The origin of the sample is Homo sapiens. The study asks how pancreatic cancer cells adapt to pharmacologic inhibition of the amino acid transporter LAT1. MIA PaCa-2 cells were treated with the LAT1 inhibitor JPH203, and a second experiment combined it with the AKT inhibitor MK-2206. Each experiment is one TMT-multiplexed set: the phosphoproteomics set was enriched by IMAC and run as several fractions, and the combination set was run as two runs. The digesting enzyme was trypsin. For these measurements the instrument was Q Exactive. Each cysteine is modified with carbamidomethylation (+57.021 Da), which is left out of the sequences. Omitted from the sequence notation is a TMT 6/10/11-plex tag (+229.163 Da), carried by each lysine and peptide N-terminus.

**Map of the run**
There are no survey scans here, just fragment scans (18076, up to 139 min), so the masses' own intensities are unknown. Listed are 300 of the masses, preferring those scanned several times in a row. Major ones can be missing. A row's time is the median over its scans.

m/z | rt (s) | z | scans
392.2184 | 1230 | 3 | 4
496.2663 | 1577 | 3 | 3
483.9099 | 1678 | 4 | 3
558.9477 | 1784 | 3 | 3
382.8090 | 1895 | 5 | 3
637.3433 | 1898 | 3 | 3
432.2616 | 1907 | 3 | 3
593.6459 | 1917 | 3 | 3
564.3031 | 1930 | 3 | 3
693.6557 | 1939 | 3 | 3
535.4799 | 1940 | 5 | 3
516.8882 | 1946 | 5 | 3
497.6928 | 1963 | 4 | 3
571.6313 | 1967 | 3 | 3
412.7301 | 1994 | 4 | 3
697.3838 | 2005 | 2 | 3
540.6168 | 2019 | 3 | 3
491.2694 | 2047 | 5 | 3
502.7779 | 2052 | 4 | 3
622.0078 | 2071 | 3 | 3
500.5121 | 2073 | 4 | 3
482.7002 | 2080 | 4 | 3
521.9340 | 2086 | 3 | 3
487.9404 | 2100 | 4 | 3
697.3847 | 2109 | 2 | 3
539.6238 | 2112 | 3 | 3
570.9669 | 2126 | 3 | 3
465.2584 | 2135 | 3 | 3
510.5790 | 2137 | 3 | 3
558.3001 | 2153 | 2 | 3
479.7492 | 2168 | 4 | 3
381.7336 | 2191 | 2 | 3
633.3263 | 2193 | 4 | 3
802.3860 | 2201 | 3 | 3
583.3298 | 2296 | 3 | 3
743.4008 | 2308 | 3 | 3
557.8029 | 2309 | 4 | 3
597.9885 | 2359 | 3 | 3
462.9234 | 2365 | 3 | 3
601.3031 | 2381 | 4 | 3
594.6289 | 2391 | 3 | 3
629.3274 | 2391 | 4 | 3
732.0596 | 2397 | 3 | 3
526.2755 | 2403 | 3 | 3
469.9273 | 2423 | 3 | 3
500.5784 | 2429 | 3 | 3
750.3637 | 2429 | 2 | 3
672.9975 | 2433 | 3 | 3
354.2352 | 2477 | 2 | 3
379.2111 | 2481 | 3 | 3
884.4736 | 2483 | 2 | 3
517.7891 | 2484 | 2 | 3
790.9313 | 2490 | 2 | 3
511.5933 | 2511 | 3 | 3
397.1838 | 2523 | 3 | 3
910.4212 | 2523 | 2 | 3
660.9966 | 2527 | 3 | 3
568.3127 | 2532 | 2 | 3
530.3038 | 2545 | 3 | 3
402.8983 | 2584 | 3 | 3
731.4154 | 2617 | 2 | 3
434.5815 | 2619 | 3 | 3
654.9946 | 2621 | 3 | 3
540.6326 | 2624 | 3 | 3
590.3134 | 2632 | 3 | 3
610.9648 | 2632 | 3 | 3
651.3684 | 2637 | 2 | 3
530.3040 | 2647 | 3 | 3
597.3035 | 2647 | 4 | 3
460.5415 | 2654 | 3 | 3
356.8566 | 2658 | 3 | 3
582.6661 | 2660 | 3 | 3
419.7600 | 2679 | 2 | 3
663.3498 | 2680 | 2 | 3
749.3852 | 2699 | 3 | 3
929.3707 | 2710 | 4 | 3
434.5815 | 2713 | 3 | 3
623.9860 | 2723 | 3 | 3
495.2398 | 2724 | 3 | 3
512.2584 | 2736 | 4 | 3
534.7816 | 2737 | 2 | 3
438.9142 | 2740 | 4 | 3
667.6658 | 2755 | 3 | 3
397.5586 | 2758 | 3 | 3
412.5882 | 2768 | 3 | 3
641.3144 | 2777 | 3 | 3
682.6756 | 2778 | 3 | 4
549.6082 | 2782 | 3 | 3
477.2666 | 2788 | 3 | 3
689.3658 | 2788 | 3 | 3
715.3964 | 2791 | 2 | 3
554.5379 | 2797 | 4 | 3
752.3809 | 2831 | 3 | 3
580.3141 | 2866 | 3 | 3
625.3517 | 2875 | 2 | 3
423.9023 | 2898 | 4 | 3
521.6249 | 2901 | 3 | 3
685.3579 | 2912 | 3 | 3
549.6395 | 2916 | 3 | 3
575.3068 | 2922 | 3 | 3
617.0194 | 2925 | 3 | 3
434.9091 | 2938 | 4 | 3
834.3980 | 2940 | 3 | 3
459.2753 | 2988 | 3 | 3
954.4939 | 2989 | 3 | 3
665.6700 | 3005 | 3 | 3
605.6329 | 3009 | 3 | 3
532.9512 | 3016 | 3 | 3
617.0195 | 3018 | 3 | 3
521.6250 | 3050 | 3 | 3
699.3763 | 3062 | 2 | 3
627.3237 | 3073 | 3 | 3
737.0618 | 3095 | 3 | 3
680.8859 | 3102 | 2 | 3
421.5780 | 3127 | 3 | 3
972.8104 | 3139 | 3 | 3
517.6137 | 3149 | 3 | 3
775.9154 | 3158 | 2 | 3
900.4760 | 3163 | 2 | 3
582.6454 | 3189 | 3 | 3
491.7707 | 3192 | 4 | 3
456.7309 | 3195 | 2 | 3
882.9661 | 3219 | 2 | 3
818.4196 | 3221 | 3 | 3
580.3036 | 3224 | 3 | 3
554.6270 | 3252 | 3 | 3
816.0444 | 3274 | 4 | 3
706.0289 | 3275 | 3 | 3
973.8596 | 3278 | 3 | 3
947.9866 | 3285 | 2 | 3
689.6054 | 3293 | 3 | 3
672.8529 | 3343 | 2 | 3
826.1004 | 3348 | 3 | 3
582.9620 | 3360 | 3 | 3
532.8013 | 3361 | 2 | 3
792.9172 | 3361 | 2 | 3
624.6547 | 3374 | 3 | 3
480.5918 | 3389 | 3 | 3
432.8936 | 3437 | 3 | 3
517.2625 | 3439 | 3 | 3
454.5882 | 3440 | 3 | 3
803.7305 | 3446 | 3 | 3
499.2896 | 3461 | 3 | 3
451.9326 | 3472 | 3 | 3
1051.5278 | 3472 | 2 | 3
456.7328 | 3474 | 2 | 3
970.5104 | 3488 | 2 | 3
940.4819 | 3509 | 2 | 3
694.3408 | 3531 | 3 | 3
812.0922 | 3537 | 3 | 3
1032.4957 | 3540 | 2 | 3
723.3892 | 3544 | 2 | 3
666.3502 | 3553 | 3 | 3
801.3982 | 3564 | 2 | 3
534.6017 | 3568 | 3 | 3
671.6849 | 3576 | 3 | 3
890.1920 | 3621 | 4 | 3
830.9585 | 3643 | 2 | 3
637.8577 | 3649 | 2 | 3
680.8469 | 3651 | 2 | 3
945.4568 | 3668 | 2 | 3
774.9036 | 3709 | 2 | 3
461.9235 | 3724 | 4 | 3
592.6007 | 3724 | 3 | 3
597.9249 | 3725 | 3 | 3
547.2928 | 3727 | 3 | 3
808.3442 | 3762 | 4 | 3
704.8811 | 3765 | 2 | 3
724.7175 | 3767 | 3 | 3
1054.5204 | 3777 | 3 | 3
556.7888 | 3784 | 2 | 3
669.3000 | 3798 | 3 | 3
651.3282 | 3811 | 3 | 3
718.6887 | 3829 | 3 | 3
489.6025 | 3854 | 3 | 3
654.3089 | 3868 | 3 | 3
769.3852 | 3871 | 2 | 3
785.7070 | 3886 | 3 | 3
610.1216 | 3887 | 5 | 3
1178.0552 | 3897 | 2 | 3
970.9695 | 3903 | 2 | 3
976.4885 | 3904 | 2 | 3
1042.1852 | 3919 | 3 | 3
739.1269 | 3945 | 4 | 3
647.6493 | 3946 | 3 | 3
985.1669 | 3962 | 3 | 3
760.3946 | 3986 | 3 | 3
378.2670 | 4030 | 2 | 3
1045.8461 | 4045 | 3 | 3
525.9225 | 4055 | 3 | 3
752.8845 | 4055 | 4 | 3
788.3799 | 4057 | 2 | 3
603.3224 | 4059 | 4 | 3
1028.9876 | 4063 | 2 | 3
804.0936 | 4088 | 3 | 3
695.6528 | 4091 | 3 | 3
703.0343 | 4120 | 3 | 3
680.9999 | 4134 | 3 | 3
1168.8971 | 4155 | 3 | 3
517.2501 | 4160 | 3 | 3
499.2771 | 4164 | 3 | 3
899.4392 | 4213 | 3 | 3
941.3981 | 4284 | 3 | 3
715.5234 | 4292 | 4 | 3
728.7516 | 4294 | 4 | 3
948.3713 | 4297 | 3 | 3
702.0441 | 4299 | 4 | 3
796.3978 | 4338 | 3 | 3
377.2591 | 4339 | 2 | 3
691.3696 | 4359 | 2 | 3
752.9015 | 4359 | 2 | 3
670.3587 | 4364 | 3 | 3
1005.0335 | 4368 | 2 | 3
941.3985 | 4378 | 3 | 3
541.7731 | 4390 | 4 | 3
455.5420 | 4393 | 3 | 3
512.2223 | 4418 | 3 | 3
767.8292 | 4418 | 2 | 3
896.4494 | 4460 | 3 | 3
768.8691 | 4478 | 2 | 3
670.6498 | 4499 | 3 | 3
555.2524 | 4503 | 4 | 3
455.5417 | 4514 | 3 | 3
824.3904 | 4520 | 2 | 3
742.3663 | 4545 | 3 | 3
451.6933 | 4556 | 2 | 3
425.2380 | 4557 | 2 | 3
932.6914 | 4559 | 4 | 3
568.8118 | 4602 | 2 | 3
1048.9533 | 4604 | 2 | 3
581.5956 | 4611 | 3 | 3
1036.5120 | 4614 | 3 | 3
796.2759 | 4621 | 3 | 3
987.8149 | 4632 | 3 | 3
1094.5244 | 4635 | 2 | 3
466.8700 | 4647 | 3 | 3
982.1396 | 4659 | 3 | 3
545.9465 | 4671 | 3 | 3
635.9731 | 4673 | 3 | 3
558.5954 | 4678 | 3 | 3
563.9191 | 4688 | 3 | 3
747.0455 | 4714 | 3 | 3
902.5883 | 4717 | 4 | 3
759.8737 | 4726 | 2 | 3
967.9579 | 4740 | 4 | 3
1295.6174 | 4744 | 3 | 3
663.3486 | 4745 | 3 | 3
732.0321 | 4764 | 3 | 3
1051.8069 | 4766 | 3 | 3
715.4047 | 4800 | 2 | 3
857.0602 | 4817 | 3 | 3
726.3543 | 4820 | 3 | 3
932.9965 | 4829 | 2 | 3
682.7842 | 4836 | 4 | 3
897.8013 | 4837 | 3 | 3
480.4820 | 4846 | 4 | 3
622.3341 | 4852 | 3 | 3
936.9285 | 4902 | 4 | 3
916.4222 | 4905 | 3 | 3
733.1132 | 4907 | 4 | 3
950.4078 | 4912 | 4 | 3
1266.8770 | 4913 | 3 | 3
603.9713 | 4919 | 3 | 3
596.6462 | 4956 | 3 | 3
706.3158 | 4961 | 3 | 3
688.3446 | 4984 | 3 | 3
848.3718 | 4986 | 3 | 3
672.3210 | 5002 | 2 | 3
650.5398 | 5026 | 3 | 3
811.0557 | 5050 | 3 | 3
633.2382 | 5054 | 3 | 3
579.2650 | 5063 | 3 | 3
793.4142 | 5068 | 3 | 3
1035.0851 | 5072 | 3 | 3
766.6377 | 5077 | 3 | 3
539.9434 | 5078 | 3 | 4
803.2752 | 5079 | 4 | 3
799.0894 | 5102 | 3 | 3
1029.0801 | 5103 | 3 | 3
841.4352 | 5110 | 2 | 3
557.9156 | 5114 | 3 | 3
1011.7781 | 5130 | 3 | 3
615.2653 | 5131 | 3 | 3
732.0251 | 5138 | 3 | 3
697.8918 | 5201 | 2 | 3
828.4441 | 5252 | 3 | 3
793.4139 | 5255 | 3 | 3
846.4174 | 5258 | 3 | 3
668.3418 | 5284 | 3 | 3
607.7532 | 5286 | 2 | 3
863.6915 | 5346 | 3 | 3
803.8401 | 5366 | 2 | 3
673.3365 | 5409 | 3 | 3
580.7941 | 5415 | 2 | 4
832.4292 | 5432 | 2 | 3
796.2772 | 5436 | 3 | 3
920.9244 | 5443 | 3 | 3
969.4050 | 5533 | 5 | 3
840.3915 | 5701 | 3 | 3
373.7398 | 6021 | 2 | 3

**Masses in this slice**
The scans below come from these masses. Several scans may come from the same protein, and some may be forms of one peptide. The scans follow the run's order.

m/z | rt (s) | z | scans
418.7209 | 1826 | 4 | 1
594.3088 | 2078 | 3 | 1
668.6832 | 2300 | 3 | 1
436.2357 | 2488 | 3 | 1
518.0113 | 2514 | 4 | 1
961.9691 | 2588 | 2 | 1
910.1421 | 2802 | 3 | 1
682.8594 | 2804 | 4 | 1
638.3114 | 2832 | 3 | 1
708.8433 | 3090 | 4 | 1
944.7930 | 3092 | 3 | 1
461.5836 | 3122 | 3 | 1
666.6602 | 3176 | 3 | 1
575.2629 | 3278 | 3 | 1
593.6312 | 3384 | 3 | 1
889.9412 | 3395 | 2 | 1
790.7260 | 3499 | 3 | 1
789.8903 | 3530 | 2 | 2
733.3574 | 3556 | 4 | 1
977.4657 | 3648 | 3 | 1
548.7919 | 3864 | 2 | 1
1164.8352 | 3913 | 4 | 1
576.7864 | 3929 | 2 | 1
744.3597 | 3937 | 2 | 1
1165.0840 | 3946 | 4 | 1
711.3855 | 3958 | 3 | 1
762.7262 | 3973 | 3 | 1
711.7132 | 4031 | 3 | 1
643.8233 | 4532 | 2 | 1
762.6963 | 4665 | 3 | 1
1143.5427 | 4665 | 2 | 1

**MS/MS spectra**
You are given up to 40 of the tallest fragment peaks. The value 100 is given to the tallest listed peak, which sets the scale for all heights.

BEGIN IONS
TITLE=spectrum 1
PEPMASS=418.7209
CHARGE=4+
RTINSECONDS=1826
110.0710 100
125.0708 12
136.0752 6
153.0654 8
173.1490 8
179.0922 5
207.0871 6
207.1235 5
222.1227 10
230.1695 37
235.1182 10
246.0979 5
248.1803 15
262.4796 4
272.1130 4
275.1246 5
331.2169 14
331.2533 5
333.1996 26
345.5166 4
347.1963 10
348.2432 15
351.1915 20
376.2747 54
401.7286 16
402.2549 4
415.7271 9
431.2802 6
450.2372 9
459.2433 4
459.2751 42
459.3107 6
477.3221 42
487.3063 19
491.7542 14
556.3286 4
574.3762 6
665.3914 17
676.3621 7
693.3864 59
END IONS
First choice: TQPHHS[+79.9663]TPTK
Conf.: weak, 55%
Alternative assignments: TQPHHST[+79.9663]PTK (weak, 40%)
Annotation under the best match: imm H = 110.07, int PH-CO = 207.12, cleaved tag = 230.17, int PH = 235.12, int HH = 275.12, b_1+ = 331.22, b_4++ = 347.20, y_1+ = 376.27, b_5++ = 415.73, a_2+ = 431.28, b_6-H3PO4++ = 450.24, b_2+ = 459.28, y_2-H2O+ = 459.31, y_2+ = 477.32, b_3+ = 556.33, y_3+ = 574.38, a_4+ = 665.39, b_4-NH3+ = 676.36, b_4+ = 693.39

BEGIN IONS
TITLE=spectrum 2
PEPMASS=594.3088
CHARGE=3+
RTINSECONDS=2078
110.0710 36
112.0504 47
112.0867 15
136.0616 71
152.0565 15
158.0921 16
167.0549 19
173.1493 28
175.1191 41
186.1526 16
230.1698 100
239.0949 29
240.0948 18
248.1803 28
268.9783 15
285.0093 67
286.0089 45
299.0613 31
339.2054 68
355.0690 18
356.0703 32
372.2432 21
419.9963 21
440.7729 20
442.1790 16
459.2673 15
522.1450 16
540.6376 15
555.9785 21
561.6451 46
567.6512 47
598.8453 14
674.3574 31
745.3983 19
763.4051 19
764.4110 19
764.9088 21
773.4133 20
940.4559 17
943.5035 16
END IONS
First choice: SKS[+79.9663]HESQLGNR
Conf.: weak, 50%
Alternative assignments: S[+79.9663]KSHESQLGNR (weak, 40%)
Annotation under the best match: imm H = 110.07, imm R-NH3 = 112.09, y_1-NH3+ = 158.09, y_1+ = 175.12, cleaved tag = 230.17, b_3-H3PO4++ = 372.24, b_4-H3PO4++ = 440.77, y_4+ = 459.27, p-H3PO4+++ = 561.65, y_6+ = 674.36, y_8+ = 940.46

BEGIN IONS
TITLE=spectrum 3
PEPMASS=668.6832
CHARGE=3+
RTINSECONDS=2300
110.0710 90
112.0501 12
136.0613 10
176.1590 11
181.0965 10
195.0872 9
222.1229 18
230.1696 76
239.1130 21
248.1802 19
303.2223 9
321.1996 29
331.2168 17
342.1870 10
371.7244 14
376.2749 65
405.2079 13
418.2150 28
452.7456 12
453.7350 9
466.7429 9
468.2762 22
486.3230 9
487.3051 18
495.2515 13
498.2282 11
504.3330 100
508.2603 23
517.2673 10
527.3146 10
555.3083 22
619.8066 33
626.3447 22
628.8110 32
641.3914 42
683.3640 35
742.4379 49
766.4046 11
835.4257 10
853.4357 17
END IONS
First choice: THSAGTS[+79.9663]PTITHQK
Conf.: moderate, 65%
Alternative assignments: THSAGT[+79.9663]SPTITHQK (very weak, 30%)
Annotation under the best match: imm H = 110.07, cleaved tag = 230.17, int TH = 239.11, a_1+ = 303.22, y_3++ = 321.20, b_1+ = 331.22, b_5++ = 342.19, y_4++ = 371.72, y_1+ = 376.27, b_2+ = 468.28, y_2-H2O+ = 486.32, y_2-NH3+ = 487.31, y_2+ = 504.33, y_7++ = 527.31, b_3+ = 555.31, b_4+ = 626.34, y_3+ = 641.39, b_5+ = 683.36, y_4+ = 742.44, b_6-H2O+ = 766.40, b_7-H3PO4+ = 853.44

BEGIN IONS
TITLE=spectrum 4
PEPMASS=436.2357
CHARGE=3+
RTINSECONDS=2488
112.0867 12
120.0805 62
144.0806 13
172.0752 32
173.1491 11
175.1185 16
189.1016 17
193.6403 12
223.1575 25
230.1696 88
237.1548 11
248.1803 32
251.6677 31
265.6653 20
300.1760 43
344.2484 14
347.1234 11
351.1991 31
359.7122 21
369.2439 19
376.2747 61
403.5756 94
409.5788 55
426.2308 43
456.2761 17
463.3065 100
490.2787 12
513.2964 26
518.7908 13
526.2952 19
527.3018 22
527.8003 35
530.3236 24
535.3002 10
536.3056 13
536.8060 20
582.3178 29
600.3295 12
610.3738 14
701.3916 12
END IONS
First choice: RSGS[+79.9663]FSK
Conf.: strong, 95%
Annotation: imm R-NH3 = 112.09, imm F = 120.08, b_1++ = 193.64, cleaved tag = 230.17, b_2++ = 237.15, b_3++ = 265.67, b_4-H3PO4++ = 300.18, y_1+ = 376.27, p-H3PO4+++ = 403.58, b_2-NH3+ = 456.28, y_2+ = 463.31, b_3-NH3+ = 513.30, b_3+ = 530.32, y_3+ = 610.37

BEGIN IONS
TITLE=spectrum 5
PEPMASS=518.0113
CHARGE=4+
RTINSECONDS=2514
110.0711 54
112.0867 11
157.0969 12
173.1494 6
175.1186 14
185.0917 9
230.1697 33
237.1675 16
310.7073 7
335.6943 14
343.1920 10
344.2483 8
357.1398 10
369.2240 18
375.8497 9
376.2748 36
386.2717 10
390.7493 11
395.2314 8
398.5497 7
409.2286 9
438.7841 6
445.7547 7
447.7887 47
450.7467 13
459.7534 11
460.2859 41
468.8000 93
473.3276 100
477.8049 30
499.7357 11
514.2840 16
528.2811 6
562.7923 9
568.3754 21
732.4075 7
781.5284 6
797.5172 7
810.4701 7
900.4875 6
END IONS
First choice: RSQS[+79.9663]FTHSPSGDPK
Conf.: moderate, 65%
Alternative assignments: RS[+79.9663]QSFTHSPSGDPK (very weak, 30%)
Annotation under the best match: imm H = 110.07, imm R-NH3 = 112.09, cleaved tag = 230.17, y_2++ = 237.17, b_4-H3PO4++ = 335.69, int PSGD = 357.14, y_1+ = 376.27, b_1+ = 386.27, b_5-H3PO4++ = 409.23, b_6-H3PO4++ = 459.75, y_2+ = 473.33, b_6-H2O++ = 499.74, b_7-H3PO4++ = 528.28, y_5+ = 732.41

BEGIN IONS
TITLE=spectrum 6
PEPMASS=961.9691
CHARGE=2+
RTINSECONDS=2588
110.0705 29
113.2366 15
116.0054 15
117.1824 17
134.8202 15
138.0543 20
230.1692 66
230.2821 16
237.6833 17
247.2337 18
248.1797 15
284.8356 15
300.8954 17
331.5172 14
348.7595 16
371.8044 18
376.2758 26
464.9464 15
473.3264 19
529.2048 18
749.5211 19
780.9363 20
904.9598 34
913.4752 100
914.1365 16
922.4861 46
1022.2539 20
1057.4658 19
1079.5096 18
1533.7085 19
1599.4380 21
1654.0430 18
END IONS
First choice: not identified

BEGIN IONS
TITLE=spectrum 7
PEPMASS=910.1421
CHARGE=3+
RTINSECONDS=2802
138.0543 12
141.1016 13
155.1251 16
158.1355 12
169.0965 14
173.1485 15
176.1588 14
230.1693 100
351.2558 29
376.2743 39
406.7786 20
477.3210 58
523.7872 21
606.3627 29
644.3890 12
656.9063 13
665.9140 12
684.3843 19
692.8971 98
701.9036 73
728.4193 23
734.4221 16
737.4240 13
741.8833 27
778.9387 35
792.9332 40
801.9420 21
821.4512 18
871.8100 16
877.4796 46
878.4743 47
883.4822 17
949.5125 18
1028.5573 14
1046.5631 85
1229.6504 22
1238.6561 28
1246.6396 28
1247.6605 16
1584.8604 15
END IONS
First choice: KRS[+79.9663]ELSQDAEPAGSQETK
Conf.: strong, 85%
Alternative assignments: KRSELS[+79.9663]QDAEPAGSQETK (very weak, 15%)
Annotation under the best match: int PA-CO = 141.10, int PA = 169.10, cleaved tag = 230.17, y_1+ = 376.27, b_3-H3PO4++ = 406.78, y_2+ = 477.32, y_8++ = 523.79, y_3+ = 606.36, b_8-H3PO4++ = 692.90, b_9-H3PO4++ = 728.42, y_4+ = 734.42, b_8++ = 741.88, b_10-H3PO4++ = 792.93, y_5+ = 821.45, p-H3PO4+++ = 877.48, y_6+ = 878.47, y_7+ = 949.51, y_8-H2O+ = 1028.56, y_8+ = 1046.56, y_10+ = 1246.64, b_10-H3PO4+ = 1584.86

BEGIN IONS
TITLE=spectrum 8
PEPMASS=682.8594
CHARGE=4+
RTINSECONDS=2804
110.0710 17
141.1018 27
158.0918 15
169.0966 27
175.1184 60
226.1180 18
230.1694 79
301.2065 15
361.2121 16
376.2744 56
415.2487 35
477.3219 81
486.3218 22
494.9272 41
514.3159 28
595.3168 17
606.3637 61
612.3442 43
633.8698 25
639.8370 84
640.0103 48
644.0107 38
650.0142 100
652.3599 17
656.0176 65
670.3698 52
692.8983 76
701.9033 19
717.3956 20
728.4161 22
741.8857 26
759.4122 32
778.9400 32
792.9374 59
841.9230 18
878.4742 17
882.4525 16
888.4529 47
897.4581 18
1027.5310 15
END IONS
The same neutral mass as scan 7, in a different charge state and at about the same time. A modification may sit on another residue here, which would move the fragments between the two sites. The peaks in common include scan 7's b_8++, y_1+, y_2+, y_3+ and y_6+.
First choice: KRSELS[+79.9663]QDAEPAGSQETK
Conf.: moderate, 75%
Alternative assignments: KRS[+79.9663]ELSQDAEPAGSQETK (very weak, 15%)
Annotation under the best match: int PAG = 226.12, cleaved tag = 230.17, y_1+ = 376.27, y_2+ = 477.32, b_8+++ = 494.93, y_3+ = 606.36, b_8-H3PO4++ = 692.90, y_4-NH3+ = 717.40, b_9-H3PO4++ = 728.42, b_8++ = 741.89, b_10-H3PO4++ = 792.94, b_10++ = 841.92, y_6+ = 878.47

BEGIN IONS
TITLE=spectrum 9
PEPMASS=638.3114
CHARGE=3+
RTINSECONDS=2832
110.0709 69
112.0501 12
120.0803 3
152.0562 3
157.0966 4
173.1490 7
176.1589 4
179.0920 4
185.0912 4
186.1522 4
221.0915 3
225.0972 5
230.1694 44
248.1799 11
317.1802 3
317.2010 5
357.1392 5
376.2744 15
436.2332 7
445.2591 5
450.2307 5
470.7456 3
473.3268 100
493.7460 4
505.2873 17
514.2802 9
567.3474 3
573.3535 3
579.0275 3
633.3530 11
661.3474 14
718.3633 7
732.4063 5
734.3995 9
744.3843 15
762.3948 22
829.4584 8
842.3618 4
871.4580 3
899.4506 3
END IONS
First choice: SQS[+79.9663]FTHSPSGDPK
Conf.: strong, 95%
Annotation: imm H = 110.07, imm F = 120.08, int SP-CO = 157.10, int SP = 185.09, int HS = 225.10, cleaved tag = 230.17, b_1+ = 317.20, int PSGD = 357.14, y_1+ = 376.27, b_2+ = 445.26, b_6-H3PO4++ = 450.23, y_2+ = 473.33, b_7-H3PO4++ = 493.75, b_3-H3PO4+ = 514.28, b_4-H3PO4+ = 661.35, y_5+ = 732.41, b_5-H3PO4+ = 762.39, y_6+ = 829.46, b_5-H2O+ = 842.36, b_6-H3PO4+ = 899.45

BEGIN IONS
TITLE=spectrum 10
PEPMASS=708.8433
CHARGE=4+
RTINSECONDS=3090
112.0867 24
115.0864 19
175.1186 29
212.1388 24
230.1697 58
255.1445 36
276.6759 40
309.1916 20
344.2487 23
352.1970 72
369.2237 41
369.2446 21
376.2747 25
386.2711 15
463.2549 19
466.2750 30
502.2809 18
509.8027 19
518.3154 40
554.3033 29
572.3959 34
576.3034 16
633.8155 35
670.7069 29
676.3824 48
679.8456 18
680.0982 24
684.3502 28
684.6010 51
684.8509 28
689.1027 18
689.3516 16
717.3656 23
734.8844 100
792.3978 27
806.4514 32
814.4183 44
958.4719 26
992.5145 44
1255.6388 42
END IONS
First choice: RPS[+79.9663]GTGTGPEDGRPSLGSPYGQPPR
Conf.: strong, 85%
Alternative assignments: RPSGT[+79.9663]GTGPEDGRPSLGSPYGQPPR (very weak, 10%)
Annotation under the best match: imm R-NH3 = 112.09, y_1+ = 175.12, cleaved tag = 230.17, y_2-NH3+ = 255.14, b_3-H3PO4++ = 276.68, y_3-NH3+ = 352.20, y_3+ = 369.22, b_1+ = 386.27, b_8-H3PO4++ = 463.25, y_5+ = 554.30, b_10-H3PO4++ = 576.30, b_11-H3PO4++ = 633.82, p-H3PO4++++ = 684.35, p-H3PO4++++ 13C = 684.60, p-H3PO4++++ 13C2 = 684.85, y_6+ = 717.37, y_14++ = 734.88, y_15++ = 792.40, y_7+ = 814.42, y_9+ = 958.47, y_12+ = 1255.64

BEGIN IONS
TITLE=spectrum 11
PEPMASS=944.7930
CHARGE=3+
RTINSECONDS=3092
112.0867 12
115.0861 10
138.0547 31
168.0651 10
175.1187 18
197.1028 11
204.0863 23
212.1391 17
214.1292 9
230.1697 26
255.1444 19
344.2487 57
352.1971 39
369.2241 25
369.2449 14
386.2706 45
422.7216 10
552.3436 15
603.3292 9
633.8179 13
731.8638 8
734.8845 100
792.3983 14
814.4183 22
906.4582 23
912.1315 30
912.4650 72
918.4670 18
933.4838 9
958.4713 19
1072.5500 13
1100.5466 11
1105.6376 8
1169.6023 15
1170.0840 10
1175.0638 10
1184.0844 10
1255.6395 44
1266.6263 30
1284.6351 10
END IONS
The same neutral mass as scan 10, at another charge and at about the same time. The peaks in common include scan 10's b_1+, y_1+, y_3+, y_7+, y_9+, y_12+, y_14++ and y_15++.
First choice: RPS[+79.9663]GTGTGPEDGRPSLGSPYGQPPR
Conf.: weak, 50%
Alternative assignments: RPSGT[+79.9663]GTGPEDGRPSLGSPYGQPPR (very weak, 25%); RPSGTGT[+79.9663]GPEDGRPSLGSPYGQPPR (very weak, 15%)
Annotation under the best match: imm R-NH3 = 112.09, y_1+ = 175.12, int GR = 214.13, cleaved tag = 230.17, y_2-NH3+ = 255.14, y_3-NH3+ = 352.20, y_3+ = 369.22, b_1+ = 386.27, b_3-H3PO4+ = 552.34, b_11-H3PO4++ = 633.82, y_14++ = 734.88, y_15++ = 792.40, y_7+ = 814.42, p-H3PO4+++ = 912.13, p-H3PO4+++ 13C = 912.47, y_9+ = 958.47, y_24-H3PO4++ = 1175.06, y_12+ = 1255.64, b_11-H3PO4+ = 1266.63

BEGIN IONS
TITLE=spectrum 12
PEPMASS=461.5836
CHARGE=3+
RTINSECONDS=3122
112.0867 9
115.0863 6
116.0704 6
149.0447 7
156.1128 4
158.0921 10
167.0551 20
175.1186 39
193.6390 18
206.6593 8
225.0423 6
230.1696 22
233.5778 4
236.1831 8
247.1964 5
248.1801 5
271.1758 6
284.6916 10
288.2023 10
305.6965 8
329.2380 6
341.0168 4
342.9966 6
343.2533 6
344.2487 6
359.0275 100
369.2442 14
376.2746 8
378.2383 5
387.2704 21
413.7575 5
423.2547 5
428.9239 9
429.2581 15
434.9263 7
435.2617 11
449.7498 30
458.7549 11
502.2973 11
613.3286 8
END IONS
First choice: RLS[+79.9663]SQDVLR
Conf.: strong, 90%
Alternative assignments: RLSS[+79.9663]QDVLR (very weak, 10%)
Annotation under the best match: imm R-NH3 = 112.09, y_1-NH3+ = 158.09, y_1+ = 175.12, b_1++ = 193.64, cleaved tag = 230.17, y_2-NH3+ = 271.18, b_3-H3PO4++ = 284.69, y_2+ = 288.20, y_3+ = 387.27, p-H3PO4+++ = 428.92, p-H3PO4+++ 13C = 429.26, b_6-H3PO4++ = 449.75, y_4+ = 502.30, y_5-NH3+ = 613.33

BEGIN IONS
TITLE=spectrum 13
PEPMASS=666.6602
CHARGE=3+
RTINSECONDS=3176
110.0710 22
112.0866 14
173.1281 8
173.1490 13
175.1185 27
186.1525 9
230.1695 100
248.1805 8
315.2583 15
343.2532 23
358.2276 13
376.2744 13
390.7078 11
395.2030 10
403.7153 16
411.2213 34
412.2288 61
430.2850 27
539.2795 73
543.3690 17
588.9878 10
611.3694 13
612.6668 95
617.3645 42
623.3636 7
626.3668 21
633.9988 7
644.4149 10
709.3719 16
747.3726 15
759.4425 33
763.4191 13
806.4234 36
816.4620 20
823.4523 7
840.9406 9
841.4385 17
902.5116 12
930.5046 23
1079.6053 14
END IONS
First choice: LSITDGNM[+15.9949]PGTRPAS[+79.9663]R
Conf.: strong, 95%
Alternative assignments: LSITDGNM[+15.9949]PGT[+79.9663]RPASR (very weak, 5%)
Annotation under the best match: imm R-NH3 = 112.09, y_1+ = 175.12, cleaved tag = 230.17, a_1+ = 315.26, b_1+ = 343.25, y_4-H3PO4+ = 412.23, b_2+ = 430.29, b_3+ = 543.37, p-H3PO4+++ = 634.00, b_4+ = 644.41, b_5+ = 759.44, b_6+ = 816.46, y_8-H3PO4+ = 823.45, a_7+ = 902.51, b_7+ = 930.50

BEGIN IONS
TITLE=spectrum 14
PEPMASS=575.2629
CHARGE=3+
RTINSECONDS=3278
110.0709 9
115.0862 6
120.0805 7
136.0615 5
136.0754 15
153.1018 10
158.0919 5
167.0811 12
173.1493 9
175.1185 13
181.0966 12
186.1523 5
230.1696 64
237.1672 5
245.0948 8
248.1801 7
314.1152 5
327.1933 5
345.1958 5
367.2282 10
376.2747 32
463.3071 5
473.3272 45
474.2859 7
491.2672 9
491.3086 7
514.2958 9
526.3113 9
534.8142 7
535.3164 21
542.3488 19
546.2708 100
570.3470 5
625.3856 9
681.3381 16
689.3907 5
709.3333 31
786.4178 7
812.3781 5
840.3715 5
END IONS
First choice: GSGDYMPM[+15.9949]S[+79.9663]PK
Conf.: strong, 90%
Annotation: imm Y = 136.08, cleaved tag = 230.17, y_2++ = 237.17, int PM[+15.9949] = 245.09, y_4-H3PO4++ = 345.20, y_1+ = 376.27, y_2+ = 473.33, y_3-H3PO4+ = 542.35, b_4+ = 546.27, a_5+ = 681.34, b_5+ = 709.33, a_6+ = 812.38, b_6+ = 840.37

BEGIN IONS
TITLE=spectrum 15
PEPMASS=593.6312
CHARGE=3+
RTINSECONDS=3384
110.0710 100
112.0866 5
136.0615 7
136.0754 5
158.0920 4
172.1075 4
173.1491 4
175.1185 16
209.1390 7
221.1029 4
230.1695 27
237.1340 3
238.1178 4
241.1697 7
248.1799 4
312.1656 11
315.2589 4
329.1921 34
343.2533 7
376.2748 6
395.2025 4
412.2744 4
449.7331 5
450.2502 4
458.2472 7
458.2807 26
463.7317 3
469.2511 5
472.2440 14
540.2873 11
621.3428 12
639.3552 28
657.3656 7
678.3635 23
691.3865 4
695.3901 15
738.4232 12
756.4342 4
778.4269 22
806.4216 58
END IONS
First choice: LDYGQHVVAGT[+79.9663]PGR
Conf.: very strong, 99%
Annotation: imm H = 110.07, imm R-NH3 = 112.09, imm Y = 136.08, y_1-NH3+ = 158.09, y_1+ = 175.12, int HV-CO = 209.14, cleaved tag = 230.17, int HV = 237.13, y_3-NH3+ = 312.17, a_1+ = 315.26, y_3+ = 329.19, b_1+ = 343.25, b_2+ = 458.28, b_6-NH3++ = 463.73, y_5-H3PO4+ = 469.25, b_6++ = 472.24, y_6-H3PO4+ = 540.29, b_3+ = 621.34, y_7-H3PO4+ = 639.36, b_4+ = 678.36, y_8-H3PO4+ = 738.42, a_5+ = 778.43, b_5+ = 806.42

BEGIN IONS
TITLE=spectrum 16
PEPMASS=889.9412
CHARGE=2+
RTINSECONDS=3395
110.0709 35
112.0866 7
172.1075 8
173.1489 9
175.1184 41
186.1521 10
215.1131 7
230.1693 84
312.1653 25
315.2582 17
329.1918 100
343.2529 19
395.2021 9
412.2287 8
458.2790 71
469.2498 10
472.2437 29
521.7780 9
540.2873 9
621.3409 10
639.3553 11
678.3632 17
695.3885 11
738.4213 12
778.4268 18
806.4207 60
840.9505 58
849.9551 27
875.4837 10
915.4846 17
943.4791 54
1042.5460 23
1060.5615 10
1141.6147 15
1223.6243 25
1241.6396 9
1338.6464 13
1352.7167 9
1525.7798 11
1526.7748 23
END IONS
Same neutral mass as scan 15, at another charge and at about the same time. Shared peaks include scan 15's b_1+, b_2+, b_3+, b_4+, b_5+, y_1+ and y_3+.
First choice: LDYGQHVVAGT[+79.9663]PGR
Conf.: very strong, 99%
Annotation: imm H = 110.07, imm R-NH3 = 112.09, y_1+ = 175.12, y_2-NH3+ = 215.11, cleaved tag = 230.17, y_3-NH3+ = 312.17, a_1+ = 315.26, y_3+ = 329.19, b_1+ = 343.25, y_4-H3PO4+ = 412.23, b_2+ = 458.28, y_5-H3PO4+ = 469.25, b_7++ = 521.78, y_6-H3PO4+ = 540.29, b_3+ = 621.34, y_7-H3PO4+ = 639.36, b_4+ = 678.36, y_8-H3PO4+ = 738.42, a_5+ = 778.43, b_5+ = 806.42, p-H3PO4++ = 840.95, y_9-H3PO4+ = 875.48, a_6+ = 915.48, b_6+ = 943.48, b_7+ = 1042.55, y_11-H3PO4+ = 1060.56, b_8+ = 1141.61, y_12-H3PO4+ = 1223.62, y_13-H3PO4+ = 1338.65, b_11-H3PO4+ = 1352.72

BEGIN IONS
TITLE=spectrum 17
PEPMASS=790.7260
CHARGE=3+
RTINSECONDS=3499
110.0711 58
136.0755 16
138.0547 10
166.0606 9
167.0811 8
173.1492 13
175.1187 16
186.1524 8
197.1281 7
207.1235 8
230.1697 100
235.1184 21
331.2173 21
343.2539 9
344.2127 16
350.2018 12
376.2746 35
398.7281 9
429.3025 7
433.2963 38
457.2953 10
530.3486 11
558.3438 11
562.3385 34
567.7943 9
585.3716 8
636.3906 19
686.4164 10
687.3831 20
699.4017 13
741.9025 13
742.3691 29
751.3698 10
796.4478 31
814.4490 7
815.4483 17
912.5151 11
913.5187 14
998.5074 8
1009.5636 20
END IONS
First choice: NLTEQNS[+79.9663]YSNIPHEGK as its M+1 isotope
Conf.: weak, 50%
Alternative assignments: NLTEQNSYS[+79.9663]NIPHEGK as its M+1 isotope (very weak, 25%); NLTEQNSY[+79.9663]SNIPHEGK as its M+1 isotope (very weak, 20%)
Annotation under the best match: imm H = 110.07, imm Y = 136.08, int PH-CO = 207.12, cleaved tag = 230.17, int PH = 235.12, b_1+ = 344.21, y_4++ = 350.20, y_1+ = 376.27, y_5++ = 398.73, a_2+ = 429.30, y_2+ = 433.30, b_2+ = 457.30, a_3+ = 530.35, b_3+ = 558.34, y_3+ = 562.34, b_4+ = 687.38, y_4+ = 699.40, y_5+ = 796.45, b_5+ = 815.45, b_7-H3PO4+ = 998.51

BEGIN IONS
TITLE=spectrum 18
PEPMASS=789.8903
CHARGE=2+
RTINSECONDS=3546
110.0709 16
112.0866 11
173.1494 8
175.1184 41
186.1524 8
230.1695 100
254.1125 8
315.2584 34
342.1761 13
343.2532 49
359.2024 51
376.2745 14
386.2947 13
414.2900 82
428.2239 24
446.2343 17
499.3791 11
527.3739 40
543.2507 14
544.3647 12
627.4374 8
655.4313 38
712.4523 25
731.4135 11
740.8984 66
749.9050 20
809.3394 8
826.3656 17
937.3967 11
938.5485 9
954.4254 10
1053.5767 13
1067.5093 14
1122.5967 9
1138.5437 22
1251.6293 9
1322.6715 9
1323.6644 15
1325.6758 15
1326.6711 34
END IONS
First choice: LAIQGPEDS[+79.9663]PSR
Conf.: very strong, 99%
Annotation: imm R-NH3 = 112.09, y_1+ = 175.12, cleaved tag = 230.17, a_1+ = 315.26, y_3-NH3+ = 342.18, b_1+ = 343.25, y_3+ = 359.20, a_2+ = 386.29, b_2+ = 414.29, y_4-H3PO4+ = 428.22, a_3+ = 499.38, b_3+ = 527.37, y_5-H3PO4+ = 543.25, a_4+ = 627.44, b_4+ = 655.43, b_5+ = 712.45, p-H3PO4++ = 740.90, y_8-H3PO4+ = 826.37, b_7+ = 938.55, y_9-H3PO4+ = 954.43, b_8+ = 1053.58, y_10-H3PO4+ = 1067.51, b_9-H3PO4+ = 1122.60, y_11-H3PO4+ = 1138.54

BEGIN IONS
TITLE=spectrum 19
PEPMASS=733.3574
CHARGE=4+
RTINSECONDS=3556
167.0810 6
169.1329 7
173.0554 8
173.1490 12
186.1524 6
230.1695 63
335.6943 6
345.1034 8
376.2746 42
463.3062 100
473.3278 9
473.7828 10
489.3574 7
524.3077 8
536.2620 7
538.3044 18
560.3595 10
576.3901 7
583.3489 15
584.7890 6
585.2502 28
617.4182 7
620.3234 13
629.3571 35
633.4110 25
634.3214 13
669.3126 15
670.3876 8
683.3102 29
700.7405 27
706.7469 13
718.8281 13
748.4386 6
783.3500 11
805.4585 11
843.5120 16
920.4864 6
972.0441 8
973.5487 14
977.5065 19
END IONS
First choice: RQS[+79.9663]SPSCGPVAETSSIGN[+0.9840]GDGISK
Conf.: strong, 90%
Annotation: int GN[+0.9840] = 173.06, cleaved tag = 230.17, b_4-H3PO4++ = 335.69, int GN[+0.9840]GD = 345.10, y_1+ = 376.27, y_2+ = 463.31, b_8-H3PO4++ = 536.26, y_3+ = 576.39, b_3-H3PO4+ = 583.35, b_9-H3PO4++ = 584.79, b_8++ = 585.25, y_4+ = 633.41, b_10-H3PO4++ = 634.32, b_4-H3PO4+ = 670.39, b_10++ = 683.31, b_11++ = 718.83, y_5+ = 748.44, b_12++ = 783.35, y_6+ = 805.46, y_7+ = 920.49, y_8+ = 977.51

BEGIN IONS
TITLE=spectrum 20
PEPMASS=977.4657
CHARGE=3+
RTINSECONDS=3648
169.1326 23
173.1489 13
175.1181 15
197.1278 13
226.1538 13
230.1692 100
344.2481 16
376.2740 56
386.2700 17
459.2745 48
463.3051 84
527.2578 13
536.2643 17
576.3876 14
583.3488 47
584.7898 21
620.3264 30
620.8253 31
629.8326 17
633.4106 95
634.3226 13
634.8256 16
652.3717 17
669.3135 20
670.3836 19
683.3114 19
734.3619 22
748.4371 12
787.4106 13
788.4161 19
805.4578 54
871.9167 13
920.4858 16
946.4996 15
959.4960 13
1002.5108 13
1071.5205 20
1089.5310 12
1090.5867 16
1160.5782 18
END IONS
First choice: RQSS[+79.9663]PSCGPVAETSSIGNGDGISK as its M+1 isotope
Conf.: weak, 50%
Alternative assignments: RQS[+79.9663]SPSCGPVAETSSIGNGDGISK as its M+1 isotope (very weak, 35%); RQSSPS[+79.9663]CGPVAETSSIGNGDGISK as its M+1 isotope (very weak, 10%)
Annotation under the best match: int PV-CO = 169.13, int PV = 197.13, cleaved tag = 230.17, y_1+ = 376.27, b_1+ = 386.27, y_2+ = 463.31, b_8-H3PO4++ = 536.26, y_3+ = 576.39, b_3-H2O+ = 583.35, b_9-H3PO4++ = 584.79, y_4+ = 633.41, b_10-H3PO4++ = 634.32, b_10-H3PO4++ 13C = 634.83, b_4-H3PO4+ = 670.38, b_10++ = 683.31, b_12-H3PO4++ = 734.36, y_5+ = 748.44, y_6+ = 805.46, b_15-H3PO4++ = 871.92, y_8-NH3+ = 959.50, b_8-H3PO4+ = 1071.52

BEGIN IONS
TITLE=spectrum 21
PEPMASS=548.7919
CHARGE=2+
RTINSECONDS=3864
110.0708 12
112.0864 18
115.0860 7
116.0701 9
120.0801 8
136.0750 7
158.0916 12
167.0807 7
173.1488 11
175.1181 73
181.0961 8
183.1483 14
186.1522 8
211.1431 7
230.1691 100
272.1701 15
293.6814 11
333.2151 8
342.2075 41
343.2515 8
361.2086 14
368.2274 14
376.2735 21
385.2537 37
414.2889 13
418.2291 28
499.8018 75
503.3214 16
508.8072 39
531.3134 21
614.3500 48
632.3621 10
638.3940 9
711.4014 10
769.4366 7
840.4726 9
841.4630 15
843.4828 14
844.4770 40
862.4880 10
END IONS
First choice: MGIT[+79.9663]PLR
Conf.: strong, 90%
Annotation: imm R-NH3 = 112.09, y_1-NH3+ = 158.09, y_1+ = 175.12, int PL-CO = 183.15, int PL = 211.14, cleaved tag = 230.17, a_1+ = 333.22, b_1+ = 361.21, y_3-NH3+ = 368.23, y_3+ = 385.25, b_2+ = 418.23, p-H3PO4++ = 499.80, a_3+ = 503.32, b_3+ = 531.31, b_4-H3PO4+ = 614.35, y_6-H3PO4+ = 638.39, b_5-H3PO4+ = 711.40

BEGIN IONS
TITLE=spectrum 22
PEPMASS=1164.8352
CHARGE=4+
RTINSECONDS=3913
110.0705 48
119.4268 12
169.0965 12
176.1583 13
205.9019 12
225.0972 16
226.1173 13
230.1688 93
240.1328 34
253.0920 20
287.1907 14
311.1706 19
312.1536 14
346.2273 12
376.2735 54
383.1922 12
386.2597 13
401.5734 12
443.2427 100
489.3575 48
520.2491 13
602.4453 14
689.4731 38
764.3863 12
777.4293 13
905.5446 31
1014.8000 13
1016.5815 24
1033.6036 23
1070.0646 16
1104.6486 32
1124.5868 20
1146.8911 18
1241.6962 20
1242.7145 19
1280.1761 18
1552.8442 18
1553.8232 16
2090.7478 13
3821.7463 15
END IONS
First choice: GSS[+79.9663]PQNTTTPKPSVEGQQPAAAAACEPVDHAQSESILK
Conf.: moderate, 65%
Alternative assignments: GS[+79.9663]SPQNTTTPKPSVEGQQPAAAAACEPVDHAQSESILK (very weak, 10%); GSSPQNTTT[+79.9663]PKPSVEGQQPAAAAACEPVDHAQSESILK (very weak, 5%)
Annotation under the best match: imm H = 110.07, int PA = 169.10, int DH-CO = 225.10, int PQ = 226.12, cleaved tag = 230.17, int PAA = 240.13, int DH = 253.09, b_1+ = 287.19, int PAAA = 311.17, int PVD = 312.15, a_2+ = 346.23, y_1+ = 376.27, b_3-H3PO4+ = 443.24, y_2+ = 489.36, int PVDHA = 520.25, y_3+ = 602.45, y_4+ = 689.47, y_6+ = 905.54, y_7-NH3+ = 1016.58, y_7+ = 1033.60, y_8+ = 1104.65, y_9+ = 1241.70, y_12+ = 1552.84, b_33-NH3+ = 3821.75

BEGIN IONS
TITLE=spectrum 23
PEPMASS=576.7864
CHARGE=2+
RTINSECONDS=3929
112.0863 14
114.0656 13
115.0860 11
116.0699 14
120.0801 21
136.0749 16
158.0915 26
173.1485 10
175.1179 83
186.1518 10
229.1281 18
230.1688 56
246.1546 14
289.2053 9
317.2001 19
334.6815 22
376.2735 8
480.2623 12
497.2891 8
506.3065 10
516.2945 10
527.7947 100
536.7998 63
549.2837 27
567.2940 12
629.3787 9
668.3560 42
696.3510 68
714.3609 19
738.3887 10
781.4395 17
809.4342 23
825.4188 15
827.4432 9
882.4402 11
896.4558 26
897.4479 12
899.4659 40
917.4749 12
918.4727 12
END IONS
First choice: SYS[+79.9663]FIAR
Conf.: very strong, 99%
Annotation: imm R-NH3 = 112.09, imm F = 120.08, imm Y = 136.07, y_1-NH3+ = 158.09, y_1+ = 175.12, y_2-NH3+ = 229.13, cleaved tag = 230.17, y_2+ = 246.15, a_1+ = 289.21, b_1+ = 317.20, b_2+ = 480.26, y_4+ = 506.31, p-H3PO4++ = 527.79, b_3-H3PO4+ = 549.28, b_4-H3PO4+ = 696.35, y_6-H3PO4+ = 738.39, b_5-H3PO4+ = 809.43

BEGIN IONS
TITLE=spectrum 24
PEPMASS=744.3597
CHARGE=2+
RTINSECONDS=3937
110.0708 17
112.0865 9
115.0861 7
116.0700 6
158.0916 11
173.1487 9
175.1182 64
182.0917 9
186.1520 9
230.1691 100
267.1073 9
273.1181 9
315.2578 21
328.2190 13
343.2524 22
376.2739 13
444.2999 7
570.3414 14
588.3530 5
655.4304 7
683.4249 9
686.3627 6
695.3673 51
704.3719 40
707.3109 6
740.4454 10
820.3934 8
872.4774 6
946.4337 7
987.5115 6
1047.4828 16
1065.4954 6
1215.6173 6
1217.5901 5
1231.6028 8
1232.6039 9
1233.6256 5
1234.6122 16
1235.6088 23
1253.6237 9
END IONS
First choice: LTGS[+79.9663]LGCSIDR
Conf.: very strong, 99%
Annotation: imm R-NH3 = 112.09, y_1-NH3+ = 158.09, y_1+ = 175.12, cleaved tag = 230.17, y_2-NH3+ = 273.12, a_1+ = 315.26, b_1+ = 343.25, b_2+ = 444.30, b_4-H3PO4+ = 570.34, b_5-H3PO4+ = 683.42, p-H3PO4++ = 695.37, y_6+ = 707.31, b_6-H3PO4+ = 740.45, y_7+ = 820.39, y_9-H3PO4+ = 946.43, b_8-H3PO4+ = 987.51, y_10-H3PO4+ = 1047.48, b_10-H3PO4+ = 1215.62

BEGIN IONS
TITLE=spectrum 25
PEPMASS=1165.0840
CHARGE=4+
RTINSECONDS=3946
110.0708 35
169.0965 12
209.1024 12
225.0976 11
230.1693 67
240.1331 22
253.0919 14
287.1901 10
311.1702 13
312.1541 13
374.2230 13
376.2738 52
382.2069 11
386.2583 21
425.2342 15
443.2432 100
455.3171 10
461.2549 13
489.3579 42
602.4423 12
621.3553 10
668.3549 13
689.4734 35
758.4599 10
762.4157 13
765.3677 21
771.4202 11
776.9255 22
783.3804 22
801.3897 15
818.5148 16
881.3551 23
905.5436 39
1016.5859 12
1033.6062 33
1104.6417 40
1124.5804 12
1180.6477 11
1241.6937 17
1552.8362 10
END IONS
First choice: GSSPQN[+0.9840]T[+79.9663]TTPKPSVEGQQPAAAAACEPVDHAQSESILK
Conf.: weak, 60%
Alternative assignments: GSSPQNTTT[+79.9663]PKPSVEGQQPAAAAACEPVDHAQSESILK as its M+1 isotope (very weak, 5%); GSSPQNT[+79.9663]TTPKPSVEGQQPAAAAACEPVDHAQSESILK as its M+1 isotope (very weak, 5%); GSS[+79.9663]PQNTTTPKPSVEGQQPAAAAACEPVDHAQSESILK as its M+1 isotope (very weak, 5%)
Annotation under the best match: imm H = 110.07, int PA = 169.10, int HA = 209.10, int DH-CO = 225.10, cleaved tag = 230.17, int PAA = 240.13, int DH = 253.09, b_1+ = 287.19, int PAAA = 311.17, int PVD = 312.15, b_2+ = 374.22, y_1+ = 376.27, int PAAAA = 382.21, b_3-H2O+ = 443.24, int PK = 455.32, b_3+ = 461.25, y_2+ = 489.36, y_3+ = 602.44, y_9++ = 621.36, b_5-H2O+ = 668.35, y_4+ = 689.47, y_12++ = 776.93, b_6-H2O+ = 783.38, b_6+ = 801.39, y_5+ = 818.51, y_6+ = 905.54, y_7-NH3+ = 1016.59, y_7+ = 1033.61, y_8+ = 1104.64, y_9+ = 1241.69, y_12+ = 1552.84

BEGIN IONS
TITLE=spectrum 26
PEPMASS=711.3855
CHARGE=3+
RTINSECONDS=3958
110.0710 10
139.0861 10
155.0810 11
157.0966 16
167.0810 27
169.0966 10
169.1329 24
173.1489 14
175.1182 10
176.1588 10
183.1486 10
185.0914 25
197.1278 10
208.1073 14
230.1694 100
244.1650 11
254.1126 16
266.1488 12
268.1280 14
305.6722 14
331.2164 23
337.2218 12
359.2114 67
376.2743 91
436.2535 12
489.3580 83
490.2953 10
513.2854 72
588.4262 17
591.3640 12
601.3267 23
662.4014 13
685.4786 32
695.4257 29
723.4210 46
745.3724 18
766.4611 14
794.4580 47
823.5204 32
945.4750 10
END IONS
First choice: EPGPIAPSTNSS[+79.9663]PVLK
Conf.: moderate, 70%
Alternative assignments: EPGPIAPSTNS[+79.9663]SPVLK (very weak, 15%); EPGPIAPS[+79.9663]TNSSPVLK (very weak, 10%); EPGPIAPST[+79.9663]NSSPVLK (very weak, 10%)
Annotation under the best match: int PG = 155.08, int PS-CO = 157.10, int PS-H2O = 167.08, int AP = 169.10, int PV-CO = 169.13, int PS = 185.09, int PV = 197.13, cleaved tag = 230.17, a_1+ = 331.22, b_1+ = 359.21, y_1+ = 376.27, int PGPIA = 436.25, y_2+ = 489.36, b_3+ = 513.29, y_3+ = 588.43, y_4+ = 685.48, a_5+ = 695.43, b_5+ = 723.42, a_6+ = 766.46, b_6+ = 794.46

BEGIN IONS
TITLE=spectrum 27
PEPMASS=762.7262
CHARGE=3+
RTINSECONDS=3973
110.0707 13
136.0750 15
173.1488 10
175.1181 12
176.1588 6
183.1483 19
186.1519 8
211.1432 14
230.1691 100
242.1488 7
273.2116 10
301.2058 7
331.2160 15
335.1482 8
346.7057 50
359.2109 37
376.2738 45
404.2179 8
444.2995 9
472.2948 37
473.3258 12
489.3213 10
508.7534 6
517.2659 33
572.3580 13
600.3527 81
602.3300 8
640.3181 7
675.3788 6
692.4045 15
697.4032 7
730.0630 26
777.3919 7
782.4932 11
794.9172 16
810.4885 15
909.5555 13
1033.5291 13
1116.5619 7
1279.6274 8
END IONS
First choice: ELQPIVYT[+79.9663]PEDCRK
Conf.: very strong, 99%
Annotation: imm Y = 136.08, int PI-CO = 183.15, int PI = 211.14, cleaved tag = 230.17, int LQ = 242.15, a_1+ = 331.22, y_3++ = 346.71, b_1+ = 359.21, y_1+ = 376.27, y_4++ = 404.22, a_2+ = 444.30, b_2+ = 472.29, y_6-NH3++ = 508.75, y_6++ = 517.27, a_3+ = 572.36, b_3+ = 600.35, y_8-H3PO4++ = 640.32, y_3-NH3+ = 675.38, y_3+ = 692.40, b_4+ = 697.40, p-H3PO4+++ = 730.06, a_5+ = 782.49, y_11-H3PO4++ = 794.92, b_5+ = 810.49, b_6+ = 909.56, y_6+ = 1033.53, y_7-H3PO4+ = 1116.56, y_8-H3PO4+ = 1279.63

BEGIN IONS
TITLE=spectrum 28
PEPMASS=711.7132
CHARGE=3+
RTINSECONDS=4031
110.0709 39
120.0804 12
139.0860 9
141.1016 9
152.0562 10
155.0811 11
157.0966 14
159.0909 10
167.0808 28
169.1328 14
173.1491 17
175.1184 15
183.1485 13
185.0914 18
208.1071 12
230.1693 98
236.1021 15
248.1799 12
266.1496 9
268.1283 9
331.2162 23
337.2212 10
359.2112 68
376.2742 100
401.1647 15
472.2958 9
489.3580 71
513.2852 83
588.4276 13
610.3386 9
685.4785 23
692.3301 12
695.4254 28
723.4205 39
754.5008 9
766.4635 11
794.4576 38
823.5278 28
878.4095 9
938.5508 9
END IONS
First choice: EPGPIAPSTNSS[+79.9663]PVLK as its M+1 isotope
Conf.: moderate, 75%
Alternative assignments: EPGPIAPS[+79.9663]TN[+0.9840]SSPVLK (very weak, 5%); EPGPIAPSTNS[+79.9663]SPVLK as its M+1 isotope (very weak, 5%)
Annotation under the best match: int PG = 155.08, int PS-CO = 157.10, int PS-H2O = 167.08, int PS = 185.09, cleaved tag = 230.17, a_1+ = 331.22, b_1+ = 359.21, y_1+ = 376.27, y_2+ = 489.36, b_3+ = 513.29, y_3+ = 588.43, b_4+ = 610.34, y_4+ = 685.48, a_5+ = 695.43, b_5+ = 723.42, y_5-H3PO4+ = 754.50, a_6+ = 766.46, b_6+ = 794.46

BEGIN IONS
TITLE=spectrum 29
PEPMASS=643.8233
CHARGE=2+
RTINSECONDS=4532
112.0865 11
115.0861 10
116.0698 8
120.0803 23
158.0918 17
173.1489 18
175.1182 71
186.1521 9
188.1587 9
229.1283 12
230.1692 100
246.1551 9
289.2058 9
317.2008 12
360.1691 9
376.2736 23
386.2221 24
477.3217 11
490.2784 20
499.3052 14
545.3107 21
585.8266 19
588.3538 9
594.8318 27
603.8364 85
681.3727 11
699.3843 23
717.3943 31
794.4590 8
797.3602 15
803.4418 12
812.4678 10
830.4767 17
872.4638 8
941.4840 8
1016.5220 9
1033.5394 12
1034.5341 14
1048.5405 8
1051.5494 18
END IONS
First choice: SS[+79.9663]LAELMAR
Conf.: very strong, 99%
Annotation: imm R-NH3 = 112.09, y_1-NH3+ = 158.09, y_1+ = 175.12, y_2-NH3+ = 229.13, cleaved tag = 230.17, y_2+ = 246.16, a_1+ = 289.21, b_1+ = 317.20, y_3-NH3+ = 360.17, b_2-H3PO4+ = 386.22, y_4+ = 490.28, b_3-H3PO4+ = 499.31, p-H3PO4++ = 594.83, b_5-H3PO4+ = 699.38, b_5+ = 797.36, y_7+ = 803.44, b_6-H3PO4+ = 812.47, y_8-H3PO4+ = 872.46

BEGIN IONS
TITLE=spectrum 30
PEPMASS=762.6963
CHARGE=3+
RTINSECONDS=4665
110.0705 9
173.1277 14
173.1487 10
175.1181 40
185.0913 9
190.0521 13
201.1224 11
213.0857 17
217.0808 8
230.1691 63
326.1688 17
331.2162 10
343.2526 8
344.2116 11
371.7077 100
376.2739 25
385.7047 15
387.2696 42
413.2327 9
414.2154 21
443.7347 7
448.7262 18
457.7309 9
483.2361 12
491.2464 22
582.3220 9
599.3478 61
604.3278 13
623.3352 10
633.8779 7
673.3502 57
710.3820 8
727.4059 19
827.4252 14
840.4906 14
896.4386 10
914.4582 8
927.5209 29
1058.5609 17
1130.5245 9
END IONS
First choice: TCLS[+79.9663]PGSSEMSLQPDLVR
Conf.: very strong, 99%
Annotation: int SL-CO = 173.13, y_1+ = 175.12, int PD-CO = 185.09, int SL = 201.12, int PD = 213.09, int SE = 217.08, cleaved tag = 230.17, int PDL = 326.17, b_1+ = 331.22, y_3+ = 387.27, b_2+ = 491.25, y_5-NH3+ = 582.32, y_5+ = 599.35, b_3+ = 604.33, b_4-H3PO4+ = 673.35, y_6-NH3+ = 710.38, y_6+ = 727.41, b_6-H3PO4+ = 827.43, y_7+ = 840.49, b_7-H3PO4+ = 914.46, y_8+ = 927.52, y_9+ = 1058.56, b_9-H3PO4+ = 1130.52

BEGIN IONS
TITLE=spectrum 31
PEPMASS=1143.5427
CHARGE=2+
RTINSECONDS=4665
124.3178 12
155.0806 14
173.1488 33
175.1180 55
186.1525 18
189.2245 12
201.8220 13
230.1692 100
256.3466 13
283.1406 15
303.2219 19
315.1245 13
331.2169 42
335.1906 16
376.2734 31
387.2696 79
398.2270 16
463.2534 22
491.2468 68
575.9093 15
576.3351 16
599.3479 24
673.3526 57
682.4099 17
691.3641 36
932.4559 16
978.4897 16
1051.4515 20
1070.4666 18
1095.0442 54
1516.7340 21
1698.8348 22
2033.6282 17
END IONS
First choice: TCLSPGSS[+79.9663]EMSLQPDLVR
Conf.: weak, 45%
Alternative assignments: TCLSPGSSEMS[+79.9663]LQPDLVR (very weak, 35%); TCLSPGS[+79.9663]SEMSLQPDLVR (very weak, 10%)
Annotation under the best match: int PG = 155.08, y_1+ = 175.12, cleaved tag = 230.17, a_1+ = 303.22, b_1+ = 331.22, y_3+ = 387.27, a_2+ = 463.25, b_2+ = 491.25, a_3+ = 576.34, y_5+ = 599.35, b_4-H2O+ = 673.35, b_4+ = 691.36

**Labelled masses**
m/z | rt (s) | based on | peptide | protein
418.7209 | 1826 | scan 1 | TQPHHS[+79.9663]TPTK (site uncertain) | GTF3C1
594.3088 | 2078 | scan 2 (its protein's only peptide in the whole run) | SKS[+79.9663]HESQLGNR (site uncertain) | KSR1 (rests on one peptide)
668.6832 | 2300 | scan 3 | THSAGTS[+79.9663]PTITHQK (site uncertain) | IRS1
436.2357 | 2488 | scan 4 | RSGS[+79.9663]FSK | KLC1 (or a close relative)
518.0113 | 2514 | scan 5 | RSQS[+79.9663]FTHSPSGDPK (site uncertain) | CEP170B
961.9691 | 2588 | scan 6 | unknown | -
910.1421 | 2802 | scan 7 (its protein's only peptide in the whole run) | KRS[+79.9663]ELSQDAEPAGSQETK (site uncertain) | UTP14A (rests on one peptide)
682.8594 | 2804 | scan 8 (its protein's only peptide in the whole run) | KRSELS[+79.9663]QDAEPAGSQETK (site uncertain) | UTP14A (rests on one peptide)
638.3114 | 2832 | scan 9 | SQS[+79.9663]FTHSPSGDPK | CEP170B
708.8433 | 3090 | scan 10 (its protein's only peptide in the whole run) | RPS[+79.9663]GTGTGPEDGRPSLGSPYGQPPR (site uncertain) | PDLIM4 (rests on one peptide)
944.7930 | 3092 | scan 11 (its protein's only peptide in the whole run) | RPS[+79.9663]GTGTGPEDGRPSLGSPYGQPPR (site uncertain) | PDLIM4 (rests on one peptide)
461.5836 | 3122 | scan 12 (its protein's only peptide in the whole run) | RLS[+79.9663]SQDVLR (site uncertain) | KAT6A (rests on one peptide)
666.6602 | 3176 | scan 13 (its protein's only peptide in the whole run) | LSITDGNM[+15.9949]PGTRPAS[+79.9663]R (site uncertain) | MLF2 (rests on one peptide)
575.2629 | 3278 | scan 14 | GSGDYMPM[+15.9949]S[+79.9663]PK | IRS1
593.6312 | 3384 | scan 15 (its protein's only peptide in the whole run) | LDYGQHVVAGT[+79.9663]PGR | EIF4A3 (rests on one peptide)
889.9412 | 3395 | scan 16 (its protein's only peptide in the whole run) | LDYGQHVVAGT[+79.9663]PGR | EIF4A3 (rests on one peptide)
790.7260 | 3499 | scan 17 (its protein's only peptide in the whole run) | NLTEQNS[+79.9663]YSNIPHEGK as its M+1 isotope (site uncertain) | FAM120A (or a close relative) (rests on one peptide)
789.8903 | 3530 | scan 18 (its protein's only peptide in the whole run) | LAIQGPEDS[+79.9663]PSR | MLF2 (rests on one peptide)
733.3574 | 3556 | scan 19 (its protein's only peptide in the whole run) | RQS[+79.9663]SPSCGPVAETSSIGN[+0.9840]GDGISK | MAP4K5 (rests on one peptide)
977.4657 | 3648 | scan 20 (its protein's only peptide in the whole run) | RQSS[+79.9663]PSCGPVAETSSIGNGDGISK as its M+1 isotope (site uncertain) | MAP4K5 (rests on one peptide)
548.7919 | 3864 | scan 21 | MGIT[+79.9663]PLR | GTF3C1 (or a close relative)
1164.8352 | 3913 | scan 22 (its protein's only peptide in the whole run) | GSS[+79.9663]PQNTTTPKPSVEGQQPAAAAACEPVDHAQSESILK (uncertain) | INF2, if the peptide is right (rests on one peptide)
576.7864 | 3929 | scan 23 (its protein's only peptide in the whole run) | SYS[+79.9663]FIAR | CHERP (rests on one peptide)
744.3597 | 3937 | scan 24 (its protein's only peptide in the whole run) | LTGS[+79.9663]LGCSIDR | LYST (rests on one peptide)
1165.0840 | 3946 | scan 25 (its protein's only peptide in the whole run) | GSSPQN[+0.9840]T[+79.9663]TTPKPSVEGQQPAAAAACEPVDHAQSESILK (uncertain) | INF2, if the peptide is right (rests on one peptide)
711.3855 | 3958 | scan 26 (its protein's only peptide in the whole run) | EPGPIAPSTNSS[+79.9663]PVLK (site uncertain) | ESPL1 (rests on one peptide)
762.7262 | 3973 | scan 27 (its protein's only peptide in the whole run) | ELQPIVYT[+79.9663]PEDCRK | KIF18A (rests on one peptide)
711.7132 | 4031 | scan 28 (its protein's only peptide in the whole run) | EPGPIAPSTNSS[+79.9663]PVLK as its M+1 isotope (modification uncertain) | ESPL1 (rests on one peptide)
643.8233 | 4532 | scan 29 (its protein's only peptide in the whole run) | SS[+79.9663]LAELMAR | WWC3 (rests on one peptide)
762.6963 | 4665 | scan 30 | TCLS[+79.9663]PGSSEMSLQPDLVR | ANKRD12
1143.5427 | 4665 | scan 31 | TCLSPGSS[+79.9663]EMSLQPDLVR (site uncertain) | ANKRD12

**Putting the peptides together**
- Scans 1 and 21: 2 peptides of General transcription factor 3C polypeptide 1 (GTF3C1, Q12789). These scans cover residues 508-517 and 771-777 of its 2109 residues. 1 of the peptides could also come from a close relative.
- Scans 3 and 14: 2 peptides of Insulin receptor substrate 1 (IRS1, P35568). These scans cover residues 525-538 and 628-638 of its 1242 residues.
- Scans 5 and 9: 2 peptides of Centrosomal protein of 170 kDa protein B (CEP170B, Q9Y4F5). These scans cover residues 418-431 of its 1589 residues.
- Scans 13 and 18: 2 peptides of Myeloid leukemia factor 2 (MLF2, Q15773). These scans cover residues 41-56 and 230-241 of its 248 residues.